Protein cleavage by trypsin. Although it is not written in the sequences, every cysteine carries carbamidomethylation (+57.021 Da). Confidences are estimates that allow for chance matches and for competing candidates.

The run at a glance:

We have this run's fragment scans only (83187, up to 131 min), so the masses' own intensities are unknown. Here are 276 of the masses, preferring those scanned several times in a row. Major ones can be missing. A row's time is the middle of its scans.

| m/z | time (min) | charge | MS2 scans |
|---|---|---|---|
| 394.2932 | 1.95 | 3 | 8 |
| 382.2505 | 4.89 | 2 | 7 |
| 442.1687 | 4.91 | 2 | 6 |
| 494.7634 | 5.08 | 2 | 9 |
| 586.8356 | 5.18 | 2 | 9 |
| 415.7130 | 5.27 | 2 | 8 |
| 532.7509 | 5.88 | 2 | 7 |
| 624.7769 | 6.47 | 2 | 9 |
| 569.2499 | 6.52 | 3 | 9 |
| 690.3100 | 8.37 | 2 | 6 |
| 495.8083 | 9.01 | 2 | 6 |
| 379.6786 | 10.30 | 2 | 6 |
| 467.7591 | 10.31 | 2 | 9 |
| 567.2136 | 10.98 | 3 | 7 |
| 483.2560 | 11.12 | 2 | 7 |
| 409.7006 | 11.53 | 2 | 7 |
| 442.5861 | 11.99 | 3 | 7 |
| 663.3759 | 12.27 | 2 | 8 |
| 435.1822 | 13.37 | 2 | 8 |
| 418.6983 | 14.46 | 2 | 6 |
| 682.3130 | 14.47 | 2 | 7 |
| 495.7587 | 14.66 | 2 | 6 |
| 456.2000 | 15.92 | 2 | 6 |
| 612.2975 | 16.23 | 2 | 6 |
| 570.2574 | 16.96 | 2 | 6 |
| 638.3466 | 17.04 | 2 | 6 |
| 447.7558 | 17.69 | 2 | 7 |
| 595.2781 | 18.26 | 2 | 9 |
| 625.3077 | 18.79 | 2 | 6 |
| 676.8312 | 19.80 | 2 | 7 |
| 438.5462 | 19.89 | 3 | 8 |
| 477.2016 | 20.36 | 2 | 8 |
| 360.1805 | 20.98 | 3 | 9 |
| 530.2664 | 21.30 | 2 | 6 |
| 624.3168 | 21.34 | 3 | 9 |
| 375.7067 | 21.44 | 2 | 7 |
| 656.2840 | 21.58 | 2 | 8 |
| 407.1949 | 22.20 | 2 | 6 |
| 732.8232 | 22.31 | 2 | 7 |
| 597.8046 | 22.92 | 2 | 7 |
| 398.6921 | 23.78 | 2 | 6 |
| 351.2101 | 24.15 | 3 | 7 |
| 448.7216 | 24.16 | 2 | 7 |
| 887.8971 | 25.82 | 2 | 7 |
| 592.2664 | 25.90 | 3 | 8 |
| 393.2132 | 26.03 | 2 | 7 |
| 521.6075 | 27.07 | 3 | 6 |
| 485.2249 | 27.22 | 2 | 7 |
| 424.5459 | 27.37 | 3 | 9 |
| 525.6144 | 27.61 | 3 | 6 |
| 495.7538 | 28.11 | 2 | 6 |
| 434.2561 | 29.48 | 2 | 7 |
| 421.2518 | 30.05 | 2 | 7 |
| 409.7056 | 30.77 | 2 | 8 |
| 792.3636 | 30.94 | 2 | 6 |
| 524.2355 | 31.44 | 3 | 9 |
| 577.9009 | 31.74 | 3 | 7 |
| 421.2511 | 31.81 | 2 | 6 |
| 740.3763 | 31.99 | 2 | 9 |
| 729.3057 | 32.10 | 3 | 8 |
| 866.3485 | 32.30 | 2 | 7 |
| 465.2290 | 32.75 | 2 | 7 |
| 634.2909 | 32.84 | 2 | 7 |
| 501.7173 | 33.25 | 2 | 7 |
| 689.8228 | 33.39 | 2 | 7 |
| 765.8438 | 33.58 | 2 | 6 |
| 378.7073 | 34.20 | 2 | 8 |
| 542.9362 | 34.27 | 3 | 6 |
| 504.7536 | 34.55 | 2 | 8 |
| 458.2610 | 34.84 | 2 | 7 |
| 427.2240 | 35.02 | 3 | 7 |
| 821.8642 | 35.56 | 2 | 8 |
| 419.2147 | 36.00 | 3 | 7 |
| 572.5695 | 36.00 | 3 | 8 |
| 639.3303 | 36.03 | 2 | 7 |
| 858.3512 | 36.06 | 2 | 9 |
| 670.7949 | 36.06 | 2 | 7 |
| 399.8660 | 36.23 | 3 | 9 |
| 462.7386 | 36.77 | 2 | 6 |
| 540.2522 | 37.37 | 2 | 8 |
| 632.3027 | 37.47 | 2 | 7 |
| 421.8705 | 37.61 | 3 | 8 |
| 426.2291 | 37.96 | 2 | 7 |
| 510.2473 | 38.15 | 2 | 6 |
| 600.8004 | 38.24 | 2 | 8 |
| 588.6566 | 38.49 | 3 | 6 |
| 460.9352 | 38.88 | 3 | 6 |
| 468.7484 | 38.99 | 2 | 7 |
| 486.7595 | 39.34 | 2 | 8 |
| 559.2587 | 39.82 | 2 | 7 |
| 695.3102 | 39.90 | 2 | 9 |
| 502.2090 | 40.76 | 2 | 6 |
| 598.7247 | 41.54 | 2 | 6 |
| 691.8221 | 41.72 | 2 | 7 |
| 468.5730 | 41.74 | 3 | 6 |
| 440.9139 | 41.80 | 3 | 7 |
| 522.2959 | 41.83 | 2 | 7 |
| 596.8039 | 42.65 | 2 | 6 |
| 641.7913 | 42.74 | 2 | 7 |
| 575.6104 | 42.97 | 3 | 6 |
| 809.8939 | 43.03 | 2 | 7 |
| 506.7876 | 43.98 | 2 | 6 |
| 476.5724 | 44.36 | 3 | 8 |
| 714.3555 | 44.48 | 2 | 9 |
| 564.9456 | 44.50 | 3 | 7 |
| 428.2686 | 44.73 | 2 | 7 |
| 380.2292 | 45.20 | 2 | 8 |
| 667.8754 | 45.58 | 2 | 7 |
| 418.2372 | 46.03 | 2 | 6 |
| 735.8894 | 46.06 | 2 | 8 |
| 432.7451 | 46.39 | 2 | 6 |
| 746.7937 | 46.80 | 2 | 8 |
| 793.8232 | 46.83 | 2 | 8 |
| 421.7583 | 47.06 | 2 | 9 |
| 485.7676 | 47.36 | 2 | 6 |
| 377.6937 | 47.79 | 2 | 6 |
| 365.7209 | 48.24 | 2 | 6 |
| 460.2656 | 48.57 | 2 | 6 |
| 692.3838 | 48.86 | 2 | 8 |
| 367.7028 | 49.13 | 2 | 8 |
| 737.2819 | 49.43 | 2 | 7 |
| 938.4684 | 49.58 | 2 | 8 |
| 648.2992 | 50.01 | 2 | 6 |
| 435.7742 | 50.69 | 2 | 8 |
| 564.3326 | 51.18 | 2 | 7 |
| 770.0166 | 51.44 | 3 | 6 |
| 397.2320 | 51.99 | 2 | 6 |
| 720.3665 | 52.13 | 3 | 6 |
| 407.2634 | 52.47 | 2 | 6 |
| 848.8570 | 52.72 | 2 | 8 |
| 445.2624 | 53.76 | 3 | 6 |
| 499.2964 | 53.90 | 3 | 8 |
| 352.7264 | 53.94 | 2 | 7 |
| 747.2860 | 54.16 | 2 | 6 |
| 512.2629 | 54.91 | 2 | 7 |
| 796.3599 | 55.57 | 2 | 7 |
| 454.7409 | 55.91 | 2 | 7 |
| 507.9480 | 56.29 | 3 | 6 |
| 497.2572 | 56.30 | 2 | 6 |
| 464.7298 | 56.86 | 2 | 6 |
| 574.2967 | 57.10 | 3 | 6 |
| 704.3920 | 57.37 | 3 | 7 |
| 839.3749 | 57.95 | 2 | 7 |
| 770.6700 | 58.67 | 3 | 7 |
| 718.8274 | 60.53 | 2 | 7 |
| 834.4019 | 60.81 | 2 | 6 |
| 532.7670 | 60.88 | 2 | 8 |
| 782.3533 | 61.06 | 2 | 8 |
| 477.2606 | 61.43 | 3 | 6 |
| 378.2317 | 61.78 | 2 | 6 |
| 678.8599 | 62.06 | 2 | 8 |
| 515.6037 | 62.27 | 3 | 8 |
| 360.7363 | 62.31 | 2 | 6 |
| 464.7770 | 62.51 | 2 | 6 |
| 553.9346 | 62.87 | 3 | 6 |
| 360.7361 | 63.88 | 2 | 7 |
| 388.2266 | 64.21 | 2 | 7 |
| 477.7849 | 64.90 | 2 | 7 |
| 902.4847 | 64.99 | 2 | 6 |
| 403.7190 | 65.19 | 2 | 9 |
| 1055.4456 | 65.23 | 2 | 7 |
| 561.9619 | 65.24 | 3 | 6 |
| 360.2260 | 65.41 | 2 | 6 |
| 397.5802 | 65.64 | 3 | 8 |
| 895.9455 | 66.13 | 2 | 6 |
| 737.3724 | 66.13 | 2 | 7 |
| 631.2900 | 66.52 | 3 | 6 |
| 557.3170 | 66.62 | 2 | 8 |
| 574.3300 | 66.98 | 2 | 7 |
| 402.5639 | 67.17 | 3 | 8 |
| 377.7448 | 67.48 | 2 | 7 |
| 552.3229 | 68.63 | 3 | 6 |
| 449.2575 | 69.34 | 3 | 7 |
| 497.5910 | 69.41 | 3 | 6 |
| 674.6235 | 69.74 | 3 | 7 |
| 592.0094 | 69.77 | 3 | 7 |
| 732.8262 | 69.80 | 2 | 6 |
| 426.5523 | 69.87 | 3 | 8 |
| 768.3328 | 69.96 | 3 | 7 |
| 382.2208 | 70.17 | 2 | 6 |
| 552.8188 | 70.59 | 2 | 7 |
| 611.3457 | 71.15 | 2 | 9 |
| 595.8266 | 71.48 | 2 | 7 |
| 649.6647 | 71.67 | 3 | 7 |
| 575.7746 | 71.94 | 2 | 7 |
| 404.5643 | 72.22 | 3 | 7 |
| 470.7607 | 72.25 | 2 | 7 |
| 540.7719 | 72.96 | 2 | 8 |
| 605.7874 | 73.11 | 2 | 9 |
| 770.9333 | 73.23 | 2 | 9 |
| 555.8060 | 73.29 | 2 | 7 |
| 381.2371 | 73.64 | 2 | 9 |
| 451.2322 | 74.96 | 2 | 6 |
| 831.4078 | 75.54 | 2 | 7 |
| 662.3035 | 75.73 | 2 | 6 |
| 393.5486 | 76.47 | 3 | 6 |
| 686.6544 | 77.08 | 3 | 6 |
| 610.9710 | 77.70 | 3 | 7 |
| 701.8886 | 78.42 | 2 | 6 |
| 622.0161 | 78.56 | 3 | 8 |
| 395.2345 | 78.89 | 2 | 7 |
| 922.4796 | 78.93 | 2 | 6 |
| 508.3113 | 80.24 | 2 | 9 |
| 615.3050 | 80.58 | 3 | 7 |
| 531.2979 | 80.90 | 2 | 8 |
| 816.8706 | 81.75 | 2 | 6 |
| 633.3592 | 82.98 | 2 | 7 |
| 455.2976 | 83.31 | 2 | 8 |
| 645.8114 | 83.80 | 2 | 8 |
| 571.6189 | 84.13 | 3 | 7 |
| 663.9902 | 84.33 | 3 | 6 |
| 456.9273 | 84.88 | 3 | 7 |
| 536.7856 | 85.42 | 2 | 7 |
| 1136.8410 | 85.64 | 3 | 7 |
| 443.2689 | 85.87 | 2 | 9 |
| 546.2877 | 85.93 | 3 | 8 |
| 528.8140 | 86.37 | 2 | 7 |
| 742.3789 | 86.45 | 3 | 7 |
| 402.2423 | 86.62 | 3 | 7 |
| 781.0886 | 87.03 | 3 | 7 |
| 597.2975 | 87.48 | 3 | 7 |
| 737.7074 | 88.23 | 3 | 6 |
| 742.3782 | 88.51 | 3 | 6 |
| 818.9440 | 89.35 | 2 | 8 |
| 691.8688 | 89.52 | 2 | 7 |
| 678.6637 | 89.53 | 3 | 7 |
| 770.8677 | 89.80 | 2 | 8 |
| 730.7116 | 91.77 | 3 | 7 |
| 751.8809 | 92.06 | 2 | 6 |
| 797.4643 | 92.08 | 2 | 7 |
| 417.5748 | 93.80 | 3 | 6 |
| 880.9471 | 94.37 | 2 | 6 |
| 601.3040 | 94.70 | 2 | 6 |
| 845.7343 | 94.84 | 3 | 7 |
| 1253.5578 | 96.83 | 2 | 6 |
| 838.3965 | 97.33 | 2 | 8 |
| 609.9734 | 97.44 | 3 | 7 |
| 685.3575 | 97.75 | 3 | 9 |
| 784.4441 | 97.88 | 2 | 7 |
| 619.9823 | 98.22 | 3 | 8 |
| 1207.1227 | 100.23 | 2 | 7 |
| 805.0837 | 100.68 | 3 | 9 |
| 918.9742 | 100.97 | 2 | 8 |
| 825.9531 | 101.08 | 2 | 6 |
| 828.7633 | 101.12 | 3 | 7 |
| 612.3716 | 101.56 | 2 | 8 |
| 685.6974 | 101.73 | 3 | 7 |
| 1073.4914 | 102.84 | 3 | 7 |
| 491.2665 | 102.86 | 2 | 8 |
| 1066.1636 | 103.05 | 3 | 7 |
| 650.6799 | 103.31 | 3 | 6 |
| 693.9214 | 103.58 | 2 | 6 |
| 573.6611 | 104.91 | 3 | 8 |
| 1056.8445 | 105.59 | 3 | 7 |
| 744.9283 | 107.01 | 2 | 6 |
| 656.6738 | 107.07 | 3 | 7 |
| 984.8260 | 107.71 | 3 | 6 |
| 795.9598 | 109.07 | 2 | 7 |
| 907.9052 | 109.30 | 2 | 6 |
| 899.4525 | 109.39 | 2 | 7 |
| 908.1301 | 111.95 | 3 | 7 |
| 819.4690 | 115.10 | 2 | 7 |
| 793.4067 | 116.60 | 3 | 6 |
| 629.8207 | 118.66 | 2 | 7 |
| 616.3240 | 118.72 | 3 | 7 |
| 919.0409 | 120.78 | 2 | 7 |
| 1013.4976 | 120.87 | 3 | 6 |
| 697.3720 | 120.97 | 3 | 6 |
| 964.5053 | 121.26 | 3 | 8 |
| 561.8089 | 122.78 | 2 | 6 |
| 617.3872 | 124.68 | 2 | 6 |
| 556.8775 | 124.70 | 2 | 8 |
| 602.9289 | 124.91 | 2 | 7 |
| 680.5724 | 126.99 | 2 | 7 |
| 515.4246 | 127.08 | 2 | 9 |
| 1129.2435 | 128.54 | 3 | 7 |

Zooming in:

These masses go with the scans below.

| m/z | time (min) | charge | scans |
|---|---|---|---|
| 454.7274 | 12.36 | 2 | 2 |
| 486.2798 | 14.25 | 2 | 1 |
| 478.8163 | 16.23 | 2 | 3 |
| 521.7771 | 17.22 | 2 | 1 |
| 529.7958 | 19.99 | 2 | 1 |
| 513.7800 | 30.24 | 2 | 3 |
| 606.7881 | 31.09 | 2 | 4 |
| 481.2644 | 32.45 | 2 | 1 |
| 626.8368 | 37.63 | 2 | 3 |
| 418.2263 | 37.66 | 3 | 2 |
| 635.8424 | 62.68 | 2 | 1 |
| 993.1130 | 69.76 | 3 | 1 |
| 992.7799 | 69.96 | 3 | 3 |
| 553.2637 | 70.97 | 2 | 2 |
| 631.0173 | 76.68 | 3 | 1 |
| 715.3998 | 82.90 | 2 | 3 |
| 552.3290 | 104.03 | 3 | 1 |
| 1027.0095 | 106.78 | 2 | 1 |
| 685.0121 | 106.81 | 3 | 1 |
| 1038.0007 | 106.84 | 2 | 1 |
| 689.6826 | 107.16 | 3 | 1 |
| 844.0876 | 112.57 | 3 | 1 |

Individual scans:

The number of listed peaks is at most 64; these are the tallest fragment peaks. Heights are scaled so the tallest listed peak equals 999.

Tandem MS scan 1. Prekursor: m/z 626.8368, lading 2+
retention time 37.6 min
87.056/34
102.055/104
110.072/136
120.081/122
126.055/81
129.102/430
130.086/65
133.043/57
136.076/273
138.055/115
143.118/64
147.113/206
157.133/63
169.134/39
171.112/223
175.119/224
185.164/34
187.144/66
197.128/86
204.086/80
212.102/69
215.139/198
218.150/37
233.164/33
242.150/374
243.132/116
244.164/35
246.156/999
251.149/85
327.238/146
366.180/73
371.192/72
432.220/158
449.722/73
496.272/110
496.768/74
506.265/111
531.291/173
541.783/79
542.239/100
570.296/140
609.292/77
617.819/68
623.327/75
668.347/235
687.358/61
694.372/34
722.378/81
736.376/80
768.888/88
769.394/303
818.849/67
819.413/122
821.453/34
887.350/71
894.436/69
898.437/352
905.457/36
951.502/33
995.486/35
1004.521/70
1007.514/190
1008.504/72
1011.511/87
Best match: LGAIETHVADAR
Est. probability: 99%
Peaks accounted for:
246.156  y2
242.150  b3
898.437  y8
769.394  y7
668.347  y6
175.119  y1
171.112  b2
215.139  internal IE-CO
1007.514  b10
531.291  y5
432.220  y4
570.296  y11^2
110.072  imm. H
243.132  internal IE
506.265  y9^2
102.055  imm. E
722.378  b7
541.783  y10^2
449.722  y8^2
371.192  internal GAIE
143.118  a2
821.453  b8

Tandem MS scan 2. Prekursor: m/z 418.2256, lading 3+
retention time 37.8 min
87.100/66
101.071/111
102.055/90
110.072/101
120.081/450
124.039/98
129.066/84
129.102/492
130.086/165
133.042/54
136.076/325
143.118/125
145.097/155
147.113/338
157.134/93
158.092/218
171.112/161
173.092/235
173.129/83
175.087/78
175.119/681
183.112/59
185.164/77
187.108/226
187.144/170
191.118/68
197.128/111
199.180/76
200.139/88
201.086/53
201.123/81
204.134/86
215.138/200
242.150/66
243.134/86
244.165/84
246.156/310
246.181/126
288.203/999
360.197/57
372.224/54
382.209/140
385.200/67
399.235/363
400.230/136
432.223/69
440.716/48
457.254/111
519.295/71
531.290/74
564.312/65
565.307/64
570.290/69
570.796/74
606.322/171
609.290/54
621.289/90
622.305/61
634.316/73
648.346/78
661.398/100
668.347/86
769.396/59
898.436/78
Same neutral mass as scan 1, at another charge and at about the same time. Shared peaks include scan 1's y1, y2, y4, y5, y6, y7, y8 and y11^2.
Best match: LGAIETHVADAR
Est. probability: 99%
Peaks accounted for:
175.119  y1
246.156  y2
158.092  y1-NH3
171.112  b2
143.118  a2
110.072  imm. H
102.055  imm. E
668.347  y6
898.436  y8
570.796  y11^2 13C
531.290  y5
432.223  y4
570.290  y11^2
385.200  y7^2
242.150  b3
769.396  y7
440.716  y8-H2O^2

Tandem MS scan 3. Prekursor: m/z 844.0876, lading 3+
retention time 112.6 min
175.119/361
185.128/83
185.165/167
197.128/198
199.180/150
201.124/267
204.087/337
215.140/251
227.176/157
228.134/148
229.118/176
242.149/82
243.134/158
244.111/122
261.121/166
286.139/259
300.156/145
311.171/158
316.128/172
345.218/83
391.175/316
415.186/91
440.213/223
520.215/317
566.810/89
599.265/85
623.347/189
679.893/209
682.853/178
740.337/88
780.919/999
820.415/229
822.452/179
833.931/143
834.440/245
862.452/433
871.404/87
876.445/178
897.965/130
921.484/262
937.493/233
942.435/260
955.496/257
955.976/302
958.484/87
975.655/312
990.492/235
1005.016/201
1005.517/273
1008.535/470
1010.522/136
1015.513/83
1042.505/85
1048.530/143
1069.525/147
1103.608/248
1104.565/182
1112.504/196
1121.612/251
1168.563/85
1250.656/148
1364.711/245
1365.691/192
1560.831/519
Best match: FGWEVDAYPVNEIADYVKDVAK as its M+2 isotope
Est. probability: 99%
Peaks accounted for:
780.919  y14^2
1560.831  y14
1008.535  y9
862.452  y15^2
520.215  b4
391.175  b3
1005.517  y18^2 13C
201.124  y2-NH3
286.139  internal VDA
955.496  y17^2
1121.612  y10
1103.608  y10-H2O
1364.711  y12
937.493  y8
440.213  internal PVNE
1005.016  y18^2
682.853  y12^2
311.171  internal PVN
1250.656  y11
1069.525  y19^2
300.156  internal IAD
897.965  y16^2

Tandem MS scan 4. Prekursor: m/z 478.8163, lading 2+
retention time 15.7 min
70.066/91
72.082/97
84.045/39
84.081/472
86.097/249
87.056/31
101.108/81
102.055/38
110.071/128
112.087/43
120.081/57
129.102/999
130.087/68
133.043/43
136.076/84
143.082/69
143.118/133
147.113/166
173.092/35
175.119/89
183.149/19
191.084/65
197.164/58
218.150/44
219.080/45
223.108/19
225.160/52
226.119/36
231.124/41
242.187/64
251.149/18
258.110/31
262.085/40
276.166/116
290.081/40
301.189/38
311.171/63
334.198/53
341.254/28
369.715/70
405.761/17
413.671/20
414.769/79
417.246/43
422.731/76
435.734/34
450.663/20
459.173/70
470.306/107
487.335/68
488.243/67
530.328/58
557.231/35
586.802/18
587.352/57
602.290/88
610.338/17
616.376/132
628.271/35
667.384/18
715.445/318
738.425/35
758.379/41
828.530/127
Best match: KLVEIARK
Est. probability: 80%
Peaks accounted for:
129.102  y1-H2O
84.081  imm. K-NH3
715.445  y6
86.097  imm. L/I
147.113  y1
616.376  y5
828.530  y7
72.082  imm. V
101.108  a1
414.769  y7^2
487.335  y4
130.087  y1-NH3
242.187  b2
225.160  b2-NH3
112.087  imm. R-NH3
84.045  imm. E-H2O
102.055  imm. E
341.254  b3
405.761  b7^2

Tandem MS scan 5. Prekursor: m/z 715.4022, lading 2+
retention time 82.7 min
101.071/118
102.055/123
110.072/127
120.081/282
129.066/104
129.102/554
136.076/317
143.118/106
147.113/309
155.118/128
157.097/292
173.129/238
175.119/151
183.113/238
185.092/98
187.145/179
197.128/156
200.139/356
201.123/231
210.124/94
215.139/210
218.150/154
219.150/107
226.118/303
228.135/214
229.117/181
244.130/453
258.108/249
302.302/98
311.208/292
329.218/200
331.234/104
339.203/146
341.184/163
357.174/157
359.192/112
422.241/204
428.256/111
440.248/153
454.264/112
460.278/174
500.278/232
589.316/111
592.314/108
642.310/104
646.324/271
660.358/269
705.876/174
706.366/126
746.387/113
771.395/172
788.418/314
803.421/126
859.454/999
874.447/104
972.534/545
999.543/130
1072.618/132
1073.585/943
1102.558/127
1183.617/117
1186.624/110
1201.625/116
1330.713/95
Best match: no confident match

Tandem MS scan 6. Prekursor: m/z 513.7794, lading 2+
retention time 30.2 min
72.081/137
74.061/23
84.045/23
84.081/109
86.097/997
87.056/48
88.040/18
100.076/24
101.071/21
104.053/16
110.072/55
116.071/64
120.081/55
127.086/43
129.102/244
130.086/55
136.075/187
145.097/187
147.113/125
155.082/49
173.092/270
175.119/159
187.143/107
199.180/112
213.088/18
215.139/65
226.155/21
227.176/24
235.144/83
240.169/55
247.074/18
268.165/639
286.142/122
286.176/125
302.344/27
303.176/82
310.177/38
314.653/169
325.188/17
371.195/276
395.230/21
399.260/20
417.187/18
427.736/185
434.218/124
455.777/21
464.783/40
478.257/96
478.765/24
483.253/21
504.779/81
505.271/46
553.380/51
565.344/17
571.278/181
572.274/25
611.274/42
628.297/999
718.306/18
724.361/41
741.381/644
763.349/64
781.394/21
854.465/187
Best match: ATILGHMQR
Est. probability: 99%
Peaks accounted for:
628.297  y5
86.097  imm. L/I
741.381  y6
268.165  b3-H2O
371.195  y6^2
173.092  b2
854.465  y7
145.097  a2
427.736  y7^2
571.278  y4
314.653  y5^2
175.119  y1
286.176  b3
434.218  y3
286.142  y4^2
199.180  internal IL-CO
187.143  internal TI-CO
478.257  y8^2
303.176  y2
215.139  internal TI
110.072  imm. H
155.082  b2-H2O
611.274  y5-NH3
724.361  y6-NH3
227.176  internal IL
84.045  imm. Q-NH3
74.061  imm. T
101.071  imm. Q
399.260  b4
417.187  y3-NH3
104.053  imm. M

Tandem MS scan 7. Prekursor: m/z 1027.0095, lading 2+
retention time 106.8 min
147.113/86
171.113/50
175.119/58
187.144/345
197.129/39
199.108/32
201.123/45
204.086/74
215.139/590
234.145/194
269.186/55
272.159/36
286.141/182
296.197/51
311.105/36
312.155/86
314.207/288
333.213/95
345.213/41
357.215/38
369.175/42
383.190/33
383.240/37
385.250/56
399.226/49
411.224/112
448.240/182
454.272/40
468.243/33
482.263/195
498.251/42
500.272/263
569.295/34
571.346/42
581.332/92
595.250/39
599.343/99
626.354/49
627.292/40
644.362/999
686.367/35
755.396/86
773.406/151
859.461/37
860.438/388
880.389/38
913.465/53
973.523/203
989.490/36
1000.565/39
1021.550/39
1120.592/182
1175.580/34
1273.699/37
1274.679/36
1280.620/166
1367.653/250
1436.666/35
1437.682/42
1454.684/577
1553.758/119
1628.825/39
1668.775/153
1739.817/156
Best match: TLVADVSSCFLSEPVDVSK
Est. probability: 99%
Peaks accounted for:
644.362  y6
215.139  b2
1454.684  y13
860.438  y8
187.144  a2
314.207  b3
500.272  b5
1367.653  y12
973.523  y9
482.263  b5-H2O
234.145  y2
286.141  internal VAD
448.240  y4
1120.592  y10
1280.620  b12
1739.817  y16
1668.775  y15
773.406  b8
1553.758  y14
411.224  internal PVDV
599.343  b6
333.213  y3
581.332  b6-H2O
147.113  y1
755.396  b8-H2O
312.155  internal PVD
296.197  b3-H2O
171.113  internal VA
399.226  internal LVAD
626.354  y6-H2O
201.123  internal LS
571.346  a6
197.129  b2-H2O
686.367  b7
1436.666  y13-H2O
1175.580  b11-H2O

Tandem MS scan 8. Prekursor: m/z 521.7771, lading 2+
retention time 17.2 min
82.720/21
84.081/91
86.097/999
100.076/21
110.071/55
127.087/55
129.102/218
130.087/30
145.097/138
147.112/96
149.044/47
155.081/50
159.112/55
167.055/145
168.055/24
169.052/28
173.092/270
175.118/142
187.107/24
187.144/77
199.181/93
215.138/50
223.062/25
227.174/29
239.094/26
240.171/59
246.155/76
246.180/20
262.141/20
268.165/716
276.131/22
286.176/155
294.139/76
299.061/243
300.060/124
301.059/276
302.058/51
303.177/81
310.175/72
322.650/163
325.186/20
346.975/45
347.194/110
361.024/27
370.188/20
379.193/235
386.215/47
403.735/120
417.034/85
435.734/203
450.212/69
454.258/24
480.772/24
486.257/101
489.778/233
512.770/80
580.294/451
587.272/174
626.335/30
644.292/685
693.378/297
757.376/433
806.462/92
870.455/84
Compared with scan 6, the neutral mass is about 16.00 Da heavier. Shared peaks include that scan's b2, b3, y1 and y2. Shifted by that mass, divided by the ion's charge: scan 6's y3 to 450.212, y4 to 587.272, y4^2 to 294.139, y5 to 644.292, y5^2 to 322.650.
Best match: ATILGHM[+15.9949]QR
Est. probability: 99%
Peaks accounted for:
86.097  imm. L/I
268.165  b3-H2O
644.292  y5
580.294  y5-CH4SO
757.376  y6
693.378  y6-CH4SO
173.092  b2
379.193  y6^2
489.778  precursor-CH4SO^2
435.734  y7^2
587.272  y4
322.650  y5^2
286.176  b3
175.118  y1
145.097  a2
403.735  y7-CH4SO^2
347.194  y6-CH4SO^2
486.257  y8^2
199.181  internal IL-CO
806.462  y7-CH4SO
870.455  y7
303.177  y2
512.770  precursor-H2O^2
187.144  internal TI-CO
294.139  y4^2
450.212  y3
110.071  imm. H
215.138  internal TI
155.081  b2-H2O
386.215  y3-CH4SO
227.174  internal IL
454.258  y8-CH4SO^2
262.141  y4-CH4SO^2

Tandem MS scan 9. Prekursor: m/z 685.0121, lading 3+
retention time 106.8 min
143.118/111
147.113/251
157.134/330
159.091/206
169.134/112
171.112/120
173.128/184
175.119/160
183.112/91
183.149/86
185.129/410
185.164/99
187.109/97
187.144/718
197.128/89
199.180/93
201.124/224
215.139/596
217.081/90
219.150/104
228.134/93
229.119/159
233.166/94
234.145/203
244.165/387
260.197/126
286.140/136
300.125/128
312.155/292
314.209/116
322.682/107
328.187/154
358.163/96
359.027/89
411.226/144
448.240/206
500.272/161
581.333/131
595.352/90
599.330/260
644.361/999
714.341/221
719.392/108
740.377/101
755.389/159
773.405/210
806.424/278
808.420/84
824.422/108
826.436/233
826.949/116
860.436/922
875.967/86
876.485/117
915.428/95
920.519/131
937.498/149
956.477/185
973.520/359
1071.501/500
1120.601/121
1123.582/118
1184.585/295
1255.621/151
Same neutral mass as scan 7, at another charge and at about the same time. Recurring here: scan 7's b5, b8, y1, y2, y4, y6, y8 and y9.
Best match: TLVADVSSCFLSEPVDVSK
Est. probability: 99%
Peaks accounted for:
644.361  y6
860.436  y8
187.144  a2
215.139  b2
973.520  y9
312.155  internal PVD
147.113  y1
201.124  internal LS
773.405  b8
448.240  y4
234.145  y2
173.128  internal LS-CO
500.272  b5
755.389  b8-H2O
411.226  internal PVDV
286.140  internal VAD
581.333  b6-H2O
171.112  internal VA
314.209  b3
143.118  internal VA-CO
322.682  y6^2
187.109  internal VS
915.428  b9-H2O
183.112  internal LS-H2O
217.081  internal SE
197.128  b2-H2O

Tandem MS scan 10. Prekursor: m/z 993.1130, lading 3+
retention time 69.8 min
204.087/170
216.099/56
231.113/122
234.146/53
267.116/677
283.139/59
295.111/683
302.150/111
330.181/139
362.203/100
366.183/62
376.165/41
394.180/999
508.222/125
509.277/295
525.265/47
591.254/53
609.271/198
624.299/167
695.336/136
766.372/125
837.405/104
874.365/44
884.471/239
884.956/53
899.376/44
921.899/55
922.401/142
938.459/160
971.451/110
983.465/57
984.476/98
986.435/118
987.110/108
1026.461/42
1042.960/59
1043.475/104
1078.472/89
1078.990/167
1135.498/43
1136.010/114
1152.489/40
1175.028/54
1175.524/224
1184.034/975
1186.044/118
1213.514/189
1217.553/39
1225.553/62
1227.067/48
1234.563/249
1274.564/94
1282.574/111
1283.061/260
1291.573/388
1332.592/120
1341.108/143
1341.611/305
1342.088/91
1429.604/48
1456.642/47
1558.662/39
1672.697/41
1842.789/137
Best match: M[+15.9949]FVNTPNALEGNNTDKCDTAAADFQSK as its M+2 isotope
Est. probability: 99%
Peaks accounted for:
394.180  b3
1184.034  y22^2
295.111  b2
267.116  a2
1291.573  y24^2
1341.611  y12
509.277  y4
1283.061  y24-NH3^2
1234.563  y23^2
1175.524  y22-NH3^2
609.271  b5
1213.514  y11
624.299  y5
938.459  y9
1341.108  y25^2
922.401  y17^2 13C
330.181  b3-CH4SO
1842.789  y17
695.336  y6
508.222  b4
766.372  y7
231.113  b2-CH4SO
1332.592  y25-NH3^2
1282.574  y24-H2O^2
837.405  y8
362.203  y3
1078.472  y20^2
366.183  a3
1225.553  y23-H2O^2
1042.960  y19^2
283.139  internal PNA
216.099  internal NT
921.899  y17^2
1175.028  y22-H2O^2
234.146  y2
591.254  b5-H2O
525.265  internal PNALE
1456.642  y13
1135.498  y21^2
376.165  b3-H2O

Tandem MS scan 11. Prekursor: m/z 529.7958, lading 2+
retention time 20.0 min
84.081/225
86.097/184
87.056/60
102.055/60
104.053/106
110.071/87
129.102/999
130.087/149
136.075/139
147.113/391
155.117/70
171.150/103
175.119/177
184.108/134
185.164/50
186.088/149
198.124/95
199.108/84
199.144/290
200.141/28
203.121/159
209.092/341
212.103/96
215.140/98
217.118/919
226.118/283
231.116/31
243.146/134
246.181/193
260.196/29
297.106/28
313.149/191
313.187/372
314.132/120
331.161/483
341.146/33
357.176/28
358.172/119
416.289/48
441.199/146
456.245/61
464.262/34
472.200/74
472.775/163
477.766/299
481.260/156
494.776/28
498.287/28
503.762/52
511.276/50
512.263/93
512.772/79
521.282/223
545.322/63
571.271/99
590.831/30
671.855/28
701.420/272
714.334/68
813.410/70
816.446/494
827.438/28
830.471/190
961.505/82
Best match: NKDGVEAVVK
Est. probability: 99%
Peaks accounted for:
129.102  y1-H2O
816.446  y8
147.113  y1
226.118  b2-NH3
701.420  y7
84.081  imm. K-NH3
521.282  precursor-NH3^2
246.181  y2
313.149  b6-H2O^2
472.775  y9^2
130.087  y1-NH3
243.146  b2
358.172  b3
813.410  b8
87.056  a1
102.055  imm. E
416.289  y4
464.262  y9-NH3^2
341.146  b3-NH3
357.176  internal GVEA

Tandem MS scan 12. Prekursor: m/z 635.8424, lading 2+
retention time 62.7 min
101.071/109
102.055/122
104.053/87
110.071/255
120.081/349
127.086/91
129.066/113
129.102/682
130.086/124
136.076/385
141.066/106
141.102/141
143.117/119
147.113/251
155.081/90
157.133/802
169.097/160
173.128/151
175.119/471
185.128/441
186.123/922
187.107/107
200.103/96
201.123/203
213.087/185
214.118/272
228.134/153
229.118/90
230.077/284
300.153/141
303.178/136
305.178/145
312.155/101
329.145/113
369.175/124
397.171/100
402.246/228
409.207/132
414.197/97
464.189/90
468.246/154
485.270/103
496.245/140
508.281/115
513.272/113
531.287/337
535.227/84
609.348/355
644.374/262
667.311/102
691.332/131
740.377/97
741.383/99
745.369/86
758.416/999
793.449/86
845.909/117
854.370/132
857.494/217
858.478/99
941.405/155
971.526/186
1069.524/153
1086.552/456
Best match: ALDNVNLEVQR
Est. probability: 99%
Peaks accounted for:
758.416  y6
157.133  a2
175.119  y1
1086.552  y9
185.128  b2
531.287  y4
644.374  y5
402.246  y3
857.494  y7
971.526  y8
1069.524  y9-NH3
300.153  b3
496.245  b5-NH3
303.178  y2
102.055  imm. E
513.272  b5
329.145  internal DNV
101.071  imm. Q
485.270  a5
397.171  b4-NH3
741.383  y6-NH3
414.197  b4

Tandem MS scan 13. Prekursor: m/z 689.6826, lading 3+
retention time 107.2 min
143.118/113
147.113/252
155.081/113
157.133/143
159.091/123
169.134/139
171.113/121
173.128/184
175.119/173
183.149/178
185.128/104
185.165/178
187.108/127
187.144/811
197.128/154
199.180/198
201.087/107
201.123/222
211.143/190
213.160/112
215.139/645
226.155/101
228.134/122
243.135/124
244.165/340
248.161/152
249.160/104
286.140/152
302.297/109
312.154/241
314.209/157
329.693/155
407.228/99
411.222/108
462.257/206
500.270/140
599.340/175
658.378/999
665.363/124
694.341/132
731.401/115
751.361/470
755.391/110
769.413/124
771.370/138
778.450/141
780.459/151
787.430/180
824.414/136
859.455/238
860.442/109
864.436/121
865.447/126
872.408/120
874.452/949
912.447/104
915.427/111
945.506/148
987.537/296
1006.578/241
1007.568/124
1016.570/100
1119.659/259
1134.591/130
Best match: unknown

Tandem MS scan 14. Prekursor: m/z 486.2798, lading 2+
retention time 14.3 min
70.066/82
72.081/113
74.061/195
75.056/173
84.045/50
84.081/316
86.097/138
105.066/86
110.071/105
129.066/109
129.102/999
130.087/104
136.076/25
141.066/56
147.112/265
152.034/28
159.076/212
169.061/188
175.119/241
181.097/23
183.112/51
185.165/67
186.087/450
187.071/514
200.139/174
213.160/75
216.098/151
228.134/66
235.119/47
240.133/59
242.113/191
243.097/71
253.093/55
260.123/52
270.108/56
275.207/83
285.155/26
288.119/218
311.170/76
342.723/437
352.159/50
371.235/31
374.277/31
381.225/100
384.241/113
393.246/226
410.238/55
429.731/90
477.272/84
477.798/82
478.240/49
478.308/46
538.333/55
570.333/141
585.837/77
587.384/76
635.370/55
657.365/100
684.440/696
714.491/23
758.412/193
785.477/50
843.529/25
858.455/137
Best match: DATPGGVVKK
Est. probability: 99%
Peaks accounted for:
129.102  y1-H2O
684.440  y7
187.071  b2
342.723  y7^2
84.081  imm. K-NH3
147.112  y1
393.246  y8^2
288.119  b3
159.076  a2
74.061  imm. T
169.061  b2-H2O
72.081  imm. V
384.241  y8-H2O^2
130.087  y1-NH3
477.272  precursor-H2O^2
275.207  y2
70.066  imm. P
587.384  y6
311.170  internal PGGV
270.108  b3-H2O
410.238  internal PGGVV
538.333  internal PGGVVK
260.123  a3
374.277  y3

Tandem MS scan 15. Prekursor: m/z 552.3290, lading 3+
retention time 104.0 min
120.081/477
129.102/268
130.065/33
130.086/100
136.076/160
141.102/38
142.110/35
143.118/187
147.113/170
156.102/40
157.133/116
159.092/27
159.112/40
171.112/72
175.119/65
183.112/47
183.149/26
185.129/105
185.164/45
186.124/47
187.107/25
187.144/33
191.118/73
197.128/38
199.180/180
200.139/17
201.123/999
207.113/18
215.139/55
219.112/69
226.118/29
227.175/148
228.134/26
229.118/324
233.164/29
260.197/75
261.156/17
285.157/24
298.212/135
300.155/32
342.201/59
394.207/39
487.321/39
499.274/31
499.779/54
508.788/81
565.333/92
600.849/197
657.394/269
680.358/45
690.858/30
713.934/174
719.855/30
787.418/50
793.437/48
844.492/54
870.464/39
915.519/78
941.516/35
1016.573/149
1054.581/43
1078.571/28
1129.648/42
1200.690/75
Best match: DIILALTGNKD[+14.0157]NLLK
Est. probability: 70%
Other possibilities: DIILALTGNK[+14.0157]DNLLK (15%)
The doubt is over which residue is modified.
Fragments explained for the first candidate:
201.123  a2
229.118  b2
657.394  y12^2
129.102  y1-H2O
600.849  y11^2
199.180  internal II-CO
713.934  y13^2
147.113  y1
1016.573  y9
227.175  internal II
298.212  internal ILA
157.133  internal LA-CO
185.129  internal LA
130.086  y1-NH3
565.333  y10^2
508.788  y9^2
915.519  y8
260.197  y2
1200.690  y11
342.201  b3
215.139  internal LT
499.779  y9-H2O^2
1129.648  y10
487.321  y4
197.128  internal LT-H2O
187.144  y3^2
228.134  internal NL
200.139  internal NL-CO

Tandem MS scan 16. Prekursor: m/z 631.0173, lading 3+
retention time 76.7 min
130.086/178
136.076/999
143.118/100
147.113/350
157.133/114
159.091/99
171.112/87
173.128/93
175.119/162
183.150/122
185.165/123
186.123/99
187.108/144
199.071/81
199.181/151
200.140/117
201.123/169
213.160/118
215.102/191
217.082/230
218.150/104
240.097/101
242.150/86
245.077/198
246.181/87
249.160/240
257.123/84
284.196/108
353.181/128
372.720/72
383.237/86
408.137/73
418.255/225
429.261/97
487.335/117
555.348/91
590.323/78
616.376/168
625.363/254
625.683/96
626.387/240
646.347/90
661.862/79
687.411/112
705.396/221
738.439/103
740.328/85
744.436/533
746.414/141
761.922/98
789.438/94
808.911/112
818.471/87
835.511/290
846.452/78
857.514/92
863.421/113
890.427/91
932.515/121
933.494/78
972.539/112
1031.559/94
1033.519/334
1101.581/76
Best match: KAELIAYEDLGAEALRK as its M+1 isotope
Est. probability: 99%
Peaks accounted for:
136.076  imm. Y
744.436  y7
147.113  y1
1033.519  b9
626.387  b6
130.086  y1-NH3
616.376  y5
200.140  b2
487.335  y4
972.539  y9
687.411  y6
429.261  y8^2
789.438  b7
857.514  y8
555.348  b5
242.150  internal LGA
1101.581  y10
408.137  internal YED
372.720  y7^2

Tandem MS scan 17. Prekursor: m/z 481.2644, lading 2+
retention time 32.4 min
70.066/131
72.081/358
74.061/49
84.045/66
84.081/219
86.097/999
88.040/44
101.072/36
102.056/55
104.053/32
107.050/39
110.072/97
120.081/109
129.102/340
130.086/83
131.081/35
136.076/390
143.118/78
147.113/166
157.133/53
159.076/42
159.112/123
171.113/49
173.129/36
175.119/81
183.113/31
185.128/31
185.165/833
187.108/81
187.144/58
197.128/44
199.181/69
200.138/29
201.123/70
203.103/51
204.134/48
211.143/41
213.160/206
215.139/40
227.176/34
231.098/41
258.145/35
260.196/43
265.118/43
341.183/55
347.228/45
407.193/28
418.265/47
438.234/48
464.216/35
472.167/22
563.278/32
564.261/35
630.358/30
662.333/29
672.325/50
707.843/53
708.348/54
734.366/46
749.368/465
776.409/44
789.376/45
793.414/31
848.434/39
Best match: LVSEDASIK
Est. probability: 99%
Peaks accounted for:
86.097  imm. L/I
185.165  a2
749.368  y7
72.081  imm. V
129.102  y1-H2O
84.081  imm. K-NH3
213.160  b2
147.113  y1
159.112  internal VS-CO
130.086  y1-NH3
187.108  internal VS
201.123  y4-NH3^2
84.045  imm. E-H2O
102.056  imm. E
418.265  y4
347.228  y3
88.040  imm. D
260.196  y2
159.076  internal AS
848.434  y8
258.145  y5-H2O^2
131.081  internal AS-CO
662.333  y6

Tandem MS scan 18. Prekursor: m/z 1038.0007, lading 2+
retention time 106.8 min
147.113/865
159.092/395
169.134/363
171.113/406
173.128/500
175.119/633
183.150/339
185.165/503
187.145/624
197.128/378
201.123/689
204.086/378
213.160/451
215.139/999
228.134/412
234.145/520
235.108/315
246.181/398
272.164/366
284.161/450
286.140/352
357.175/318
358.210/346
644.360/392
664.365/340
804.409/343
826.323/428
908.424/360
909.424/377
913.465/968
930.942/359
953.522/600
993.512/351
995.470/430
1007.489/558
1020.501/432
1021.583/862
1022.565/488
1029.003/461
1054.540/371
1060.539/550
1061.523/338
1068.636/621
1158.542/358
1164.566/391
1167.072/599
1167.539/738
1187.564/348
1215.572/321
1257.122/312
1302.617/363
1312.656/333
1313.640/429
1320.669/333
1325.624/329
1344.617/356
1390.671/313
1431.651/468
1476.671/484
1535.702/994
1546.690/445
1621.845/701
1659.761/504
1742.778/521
Best match: TLVADVSSCFLSEPVDVSK + a sodium ion in place of a proton (+21.982 Da) (site open)
Est. probability: 40%
Peaks accounted for:
215.139  b2
147.113  y1
187.145  a2
1742.778  b16
234.145  y2
1476.671  y13
1431.651  b13
1029.003  precursor-H2O^2
644.360  y6
197.128  b2-H2O
1302.617  y11
930.942  y17^2
286.140  internal VAD

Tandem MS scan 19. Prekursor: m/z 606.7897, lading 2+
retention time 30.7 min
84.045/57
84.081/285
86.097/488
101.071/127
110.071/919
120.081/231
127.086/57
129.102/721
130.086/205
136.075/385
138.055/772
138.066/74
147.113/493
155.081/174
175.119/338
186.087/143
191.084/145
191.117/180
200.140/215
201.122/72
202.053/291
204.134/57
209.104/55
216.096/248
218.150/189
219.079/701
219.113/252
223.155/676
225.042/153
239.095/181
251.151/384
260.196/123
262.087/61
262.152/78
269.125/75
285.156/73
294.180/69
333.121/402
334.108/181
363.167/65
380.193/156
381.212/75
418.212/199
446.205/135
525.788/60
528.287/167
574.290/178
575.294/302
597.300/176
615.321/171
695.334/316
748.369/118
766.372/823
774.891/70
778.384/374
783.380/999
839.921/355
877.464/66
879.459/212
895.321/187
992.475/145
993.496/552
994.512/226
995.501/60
Best match: AM[+15.9949]NIAGEQYAK as its M+1 isotope
Est. probability: 99%
Peaks accounted for:
766.372  y7
129.102  y1-H2O
219.079  b2
993.496  y9
147.113  y1
86.097  imm. L/I
333.121  b3
136.075  imm. Y
695.334  y6
84.081  imm. K-NH3
200.140  y2-H2O
879.459  y8
130.086  y1-NH3
418.212  a4
218.150  y2
574.290  precursor-CH4SO^2
155.081  b2-CH4SO
191.084  a2
446.205  b4
101.071  imm. Q
748.369  y7-H2O
269.125  b3-CH4SO
381.212  y3
201.122  y2-NH3
363.167  internal QYA
84.045  imm. E-H2O

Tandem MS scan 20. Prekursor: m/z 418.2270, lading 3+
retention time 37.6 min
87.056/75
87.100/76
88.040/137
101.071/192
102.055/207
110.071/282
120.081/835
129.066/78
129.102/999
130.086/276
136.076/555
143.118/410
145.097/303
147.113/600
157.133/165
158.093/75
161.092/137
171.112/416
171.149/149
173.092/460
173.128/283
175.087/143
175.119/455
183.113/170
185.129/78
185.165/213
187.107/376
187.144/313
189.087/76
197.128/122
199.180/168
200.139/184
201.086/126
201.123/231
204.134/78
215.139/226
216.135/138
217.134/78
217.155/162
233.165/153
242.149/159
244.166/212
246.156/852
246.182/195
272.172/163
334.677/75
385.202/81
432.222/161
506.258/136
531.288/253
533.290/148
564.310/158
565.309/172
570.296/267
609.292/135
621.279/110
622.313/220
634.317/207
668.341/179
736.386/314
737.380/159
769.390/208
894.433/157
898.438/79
The same neutral mass as scan 1, at another charge and at about the same time. The peaks in common include that scan's y2, y4, y5, y6, y7, y8, y9^2 and y11^2.
Best match: LGAIETHVADAR
Est. probability: 99%
Peaks accounted for:
246.156  y2
175.119  y1
171.112  b2
143.118  a2
110.071  imm. H
570.296  y11^2
531.288  y5
769.390  y7
102.055  imm. E
668.341  y6
432.222  y4
242.149  b3
88.040  imm. D
506.258  y9^2
385.202  y7^2
898.438  y8
158.093  y1-NH3
334.677  y6^2

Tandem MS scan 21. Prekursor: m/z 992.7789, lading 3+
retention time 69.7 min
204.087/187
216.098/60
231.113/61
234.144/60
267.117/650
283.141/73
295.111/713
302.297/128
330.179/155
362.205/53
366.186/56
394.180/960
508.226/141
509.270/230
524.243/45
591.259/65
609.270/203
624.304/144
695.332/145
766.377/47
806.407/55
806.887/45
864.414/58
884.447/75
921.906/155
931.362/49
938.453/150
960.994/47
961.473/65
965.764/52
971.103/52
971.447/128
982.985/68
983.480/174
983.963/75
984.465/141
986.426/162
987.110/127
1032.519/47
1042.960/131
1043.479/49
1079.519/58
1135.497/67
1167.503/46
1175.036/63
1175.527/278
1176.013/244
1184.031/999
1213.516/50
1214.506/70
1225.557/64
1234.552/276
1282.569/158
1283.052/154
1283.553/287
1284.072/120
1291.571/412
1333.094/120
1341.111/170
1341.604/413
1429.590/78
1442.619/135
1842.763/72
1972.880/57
Best match: M[+15.9949]FVNTPNALEGNNTDKCDTAAADFQSK as its M+1 isotope
Est. probability: 99%
Peaks accounted for:
1184.031  y22^2
394.180  b3
295.111  b2
267.117  a2
1341.604  y12
1291.571  y24^2
1283.553  y24-NH3^2 13C
1175.527  y22-NH3^2
1234.552  y23^2
509.270  y4
609.270  b5
1341.111  y25^2
986.426  y18^2
1282.569  y24-H2O^2
921.906  y17^2
330.179  b3-CH4SO
1283.052  y24-NH3^2
938.453  y9
695.332  y6
624.304  y5
508.226  b4
1042.960  y19^2
283.141  internal PNA
1842.763  y17
1135.497  y21^2
591.259  b5-H2O
1225.557  y23-H2O^2
1175.036  y22-H2O^2
231.113  b2-CH4SO
216.098  internal NT
234.144  y2
366.186  a3
362.205  y3
1213.516  y11
766.377  y7
1167.503  b22-H2O^2

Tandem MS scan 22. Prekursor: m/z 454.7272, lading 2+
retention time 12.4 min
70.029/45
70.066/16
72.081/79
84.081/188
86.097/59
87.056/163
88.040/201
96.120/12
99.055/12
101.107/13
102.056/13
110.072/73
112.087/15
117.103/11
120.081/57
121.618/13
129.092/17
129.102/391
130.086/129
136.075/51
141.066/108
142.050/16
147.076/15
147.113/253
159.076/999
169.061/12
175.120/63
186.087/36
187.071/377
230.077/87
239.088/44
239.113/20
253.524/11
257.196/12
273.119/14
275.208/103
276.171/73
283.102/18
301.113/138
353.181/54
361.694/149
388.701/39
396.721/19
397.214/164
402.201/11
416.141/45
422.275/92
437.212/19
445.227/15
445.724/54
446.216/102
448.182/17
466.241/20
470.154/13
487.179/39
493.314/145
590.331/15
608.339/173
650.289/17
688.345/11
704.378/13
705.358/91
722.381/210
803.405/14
Best match: DANDAFKK
Est. probability: 99%
Peaks accounted for:
159.076  a2
129.102  y1-H2O
187.071  b2
147.113  y1
722.381  y6
88.040  a1
84.081  imm. K-NH3
608.339  y5
397.214  y7^2
87.056  imm. N
361.694  y6^2
493.314  y4
301.113  b3
130.086  y1-NH3
275.208  y2
446.216  precursor-NH3^2
422.275  y3
705.358  y6-NH3
230.077  internal ND
276.171  internal FK
120.081  imm. F
445.724  precursor-H2O^2
353.181  y6-NH3^2
416.141  b4
487.179  b5
388.701  y7-NH3^2
186.087  internal AN
283.102  b3-H2O
448.182  internal NDAF
590.331  y5-H2O
273.119  a3
470.154  b5-NH3
704.378  y6-H2O
101.107  imm. K
169.061  b2-H2O
257.196  y2-H2O

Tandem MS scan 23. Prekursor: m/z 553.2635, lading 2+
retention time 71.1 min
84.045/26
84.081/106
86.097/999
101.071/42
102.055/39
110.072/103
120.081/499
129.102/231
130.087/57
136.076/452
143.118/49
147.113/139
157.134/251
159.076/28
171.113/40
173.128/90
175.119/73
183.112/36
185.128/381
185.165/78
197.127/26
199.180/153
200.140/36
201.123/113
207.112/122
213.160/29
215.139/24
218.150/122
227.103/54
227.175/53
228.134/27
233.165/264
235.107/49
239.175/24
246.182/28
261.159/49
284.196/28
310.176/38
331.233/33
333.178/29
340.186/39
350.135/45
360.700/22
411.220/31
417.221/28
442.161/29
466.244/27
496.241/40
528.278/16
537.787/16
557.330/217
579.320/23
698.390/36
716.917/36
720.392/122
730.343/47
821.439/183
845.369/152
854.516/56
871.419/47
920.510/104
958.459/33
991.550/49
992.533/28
Best match: YADDIAFYK
Est. probability: 95%
Peaks accounted for:
86.097  imm. L/I
120.081  imm. F
136.076  imm. Y
129.102  y1-H2O
147.113  y1
207.112  a2
84.081  imm. K-NH3
130.087  y1-NH3
235.107  b2
871.419  y7
350.135  b3
310.176  y2
528.278  y4
Further peaks fit a co-eluting peptide: LAVTYPEIAK (2+), giving b2 185.128, y2 218.150, b3 284.196, y3 331.233, y5 557.330, y6 720.392, y7 821.439, y8 920.510, y9 991.550

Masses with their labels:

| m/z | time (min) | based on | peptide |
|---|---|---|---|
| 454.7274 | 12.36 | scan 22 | DANDAFKK |
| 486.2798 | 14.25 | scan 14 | DATPGGVVKK |
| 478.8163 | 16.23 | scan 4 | KLVEIARK (uncertain) |
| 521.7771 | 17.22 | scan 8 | ATILGHM[+15.9949]QR |
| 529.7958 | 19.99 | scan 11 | NKDGVEAVVK |
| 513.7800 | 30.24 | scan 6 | ATILGHMQR |
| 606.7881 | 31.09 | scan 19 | AM[+15.9949]NIAGEQYAK as its M+1 isotope |
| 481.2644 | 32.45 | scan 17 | LVSEDASIK |
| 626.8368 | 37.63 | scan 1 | LGAIETHVADAR |
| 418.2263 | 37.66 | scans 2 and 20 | LGAIETHVADAR |
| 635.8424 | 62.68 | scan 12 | ALDNVNLEVQR |
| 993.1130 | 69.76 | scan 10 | M[+15.9949]FVNTPNALEGNNTDKCDTAAADFQSK as its M+2 isotope |
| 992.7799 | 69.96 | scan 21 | M[+15.9949]FVNTPNALEGNNTDKCDTAAADFQSK as its M+1 isotope |
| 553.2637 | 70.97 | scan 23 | YADDIAFYK |
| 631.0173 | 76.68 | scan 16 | KAELIAYEDLGAEALRK as its M+1 isotope |
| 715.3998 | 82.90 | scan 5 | unlabelled |
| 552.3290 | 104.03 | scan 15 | DIILALTGNKD[+14.0157]NLLK (site uncertain) |
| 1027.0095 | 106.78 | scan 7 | TLVADVSSCFLSEPVDVSK |
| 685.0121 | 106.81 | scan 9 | TLVADVSSCFLSEPVDVSK |
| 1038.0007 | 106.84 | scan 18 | TLVADVSSCFLSEPVDVSK with a sodium ion in place of a proton (+21.982 Da) (unlocalised) (only a guess) |
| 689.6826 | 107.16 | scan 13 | unlabelled |
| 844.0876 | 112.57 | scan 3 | FGWEVDAYPVNEIADYVKDVAK as its M+2 isotope |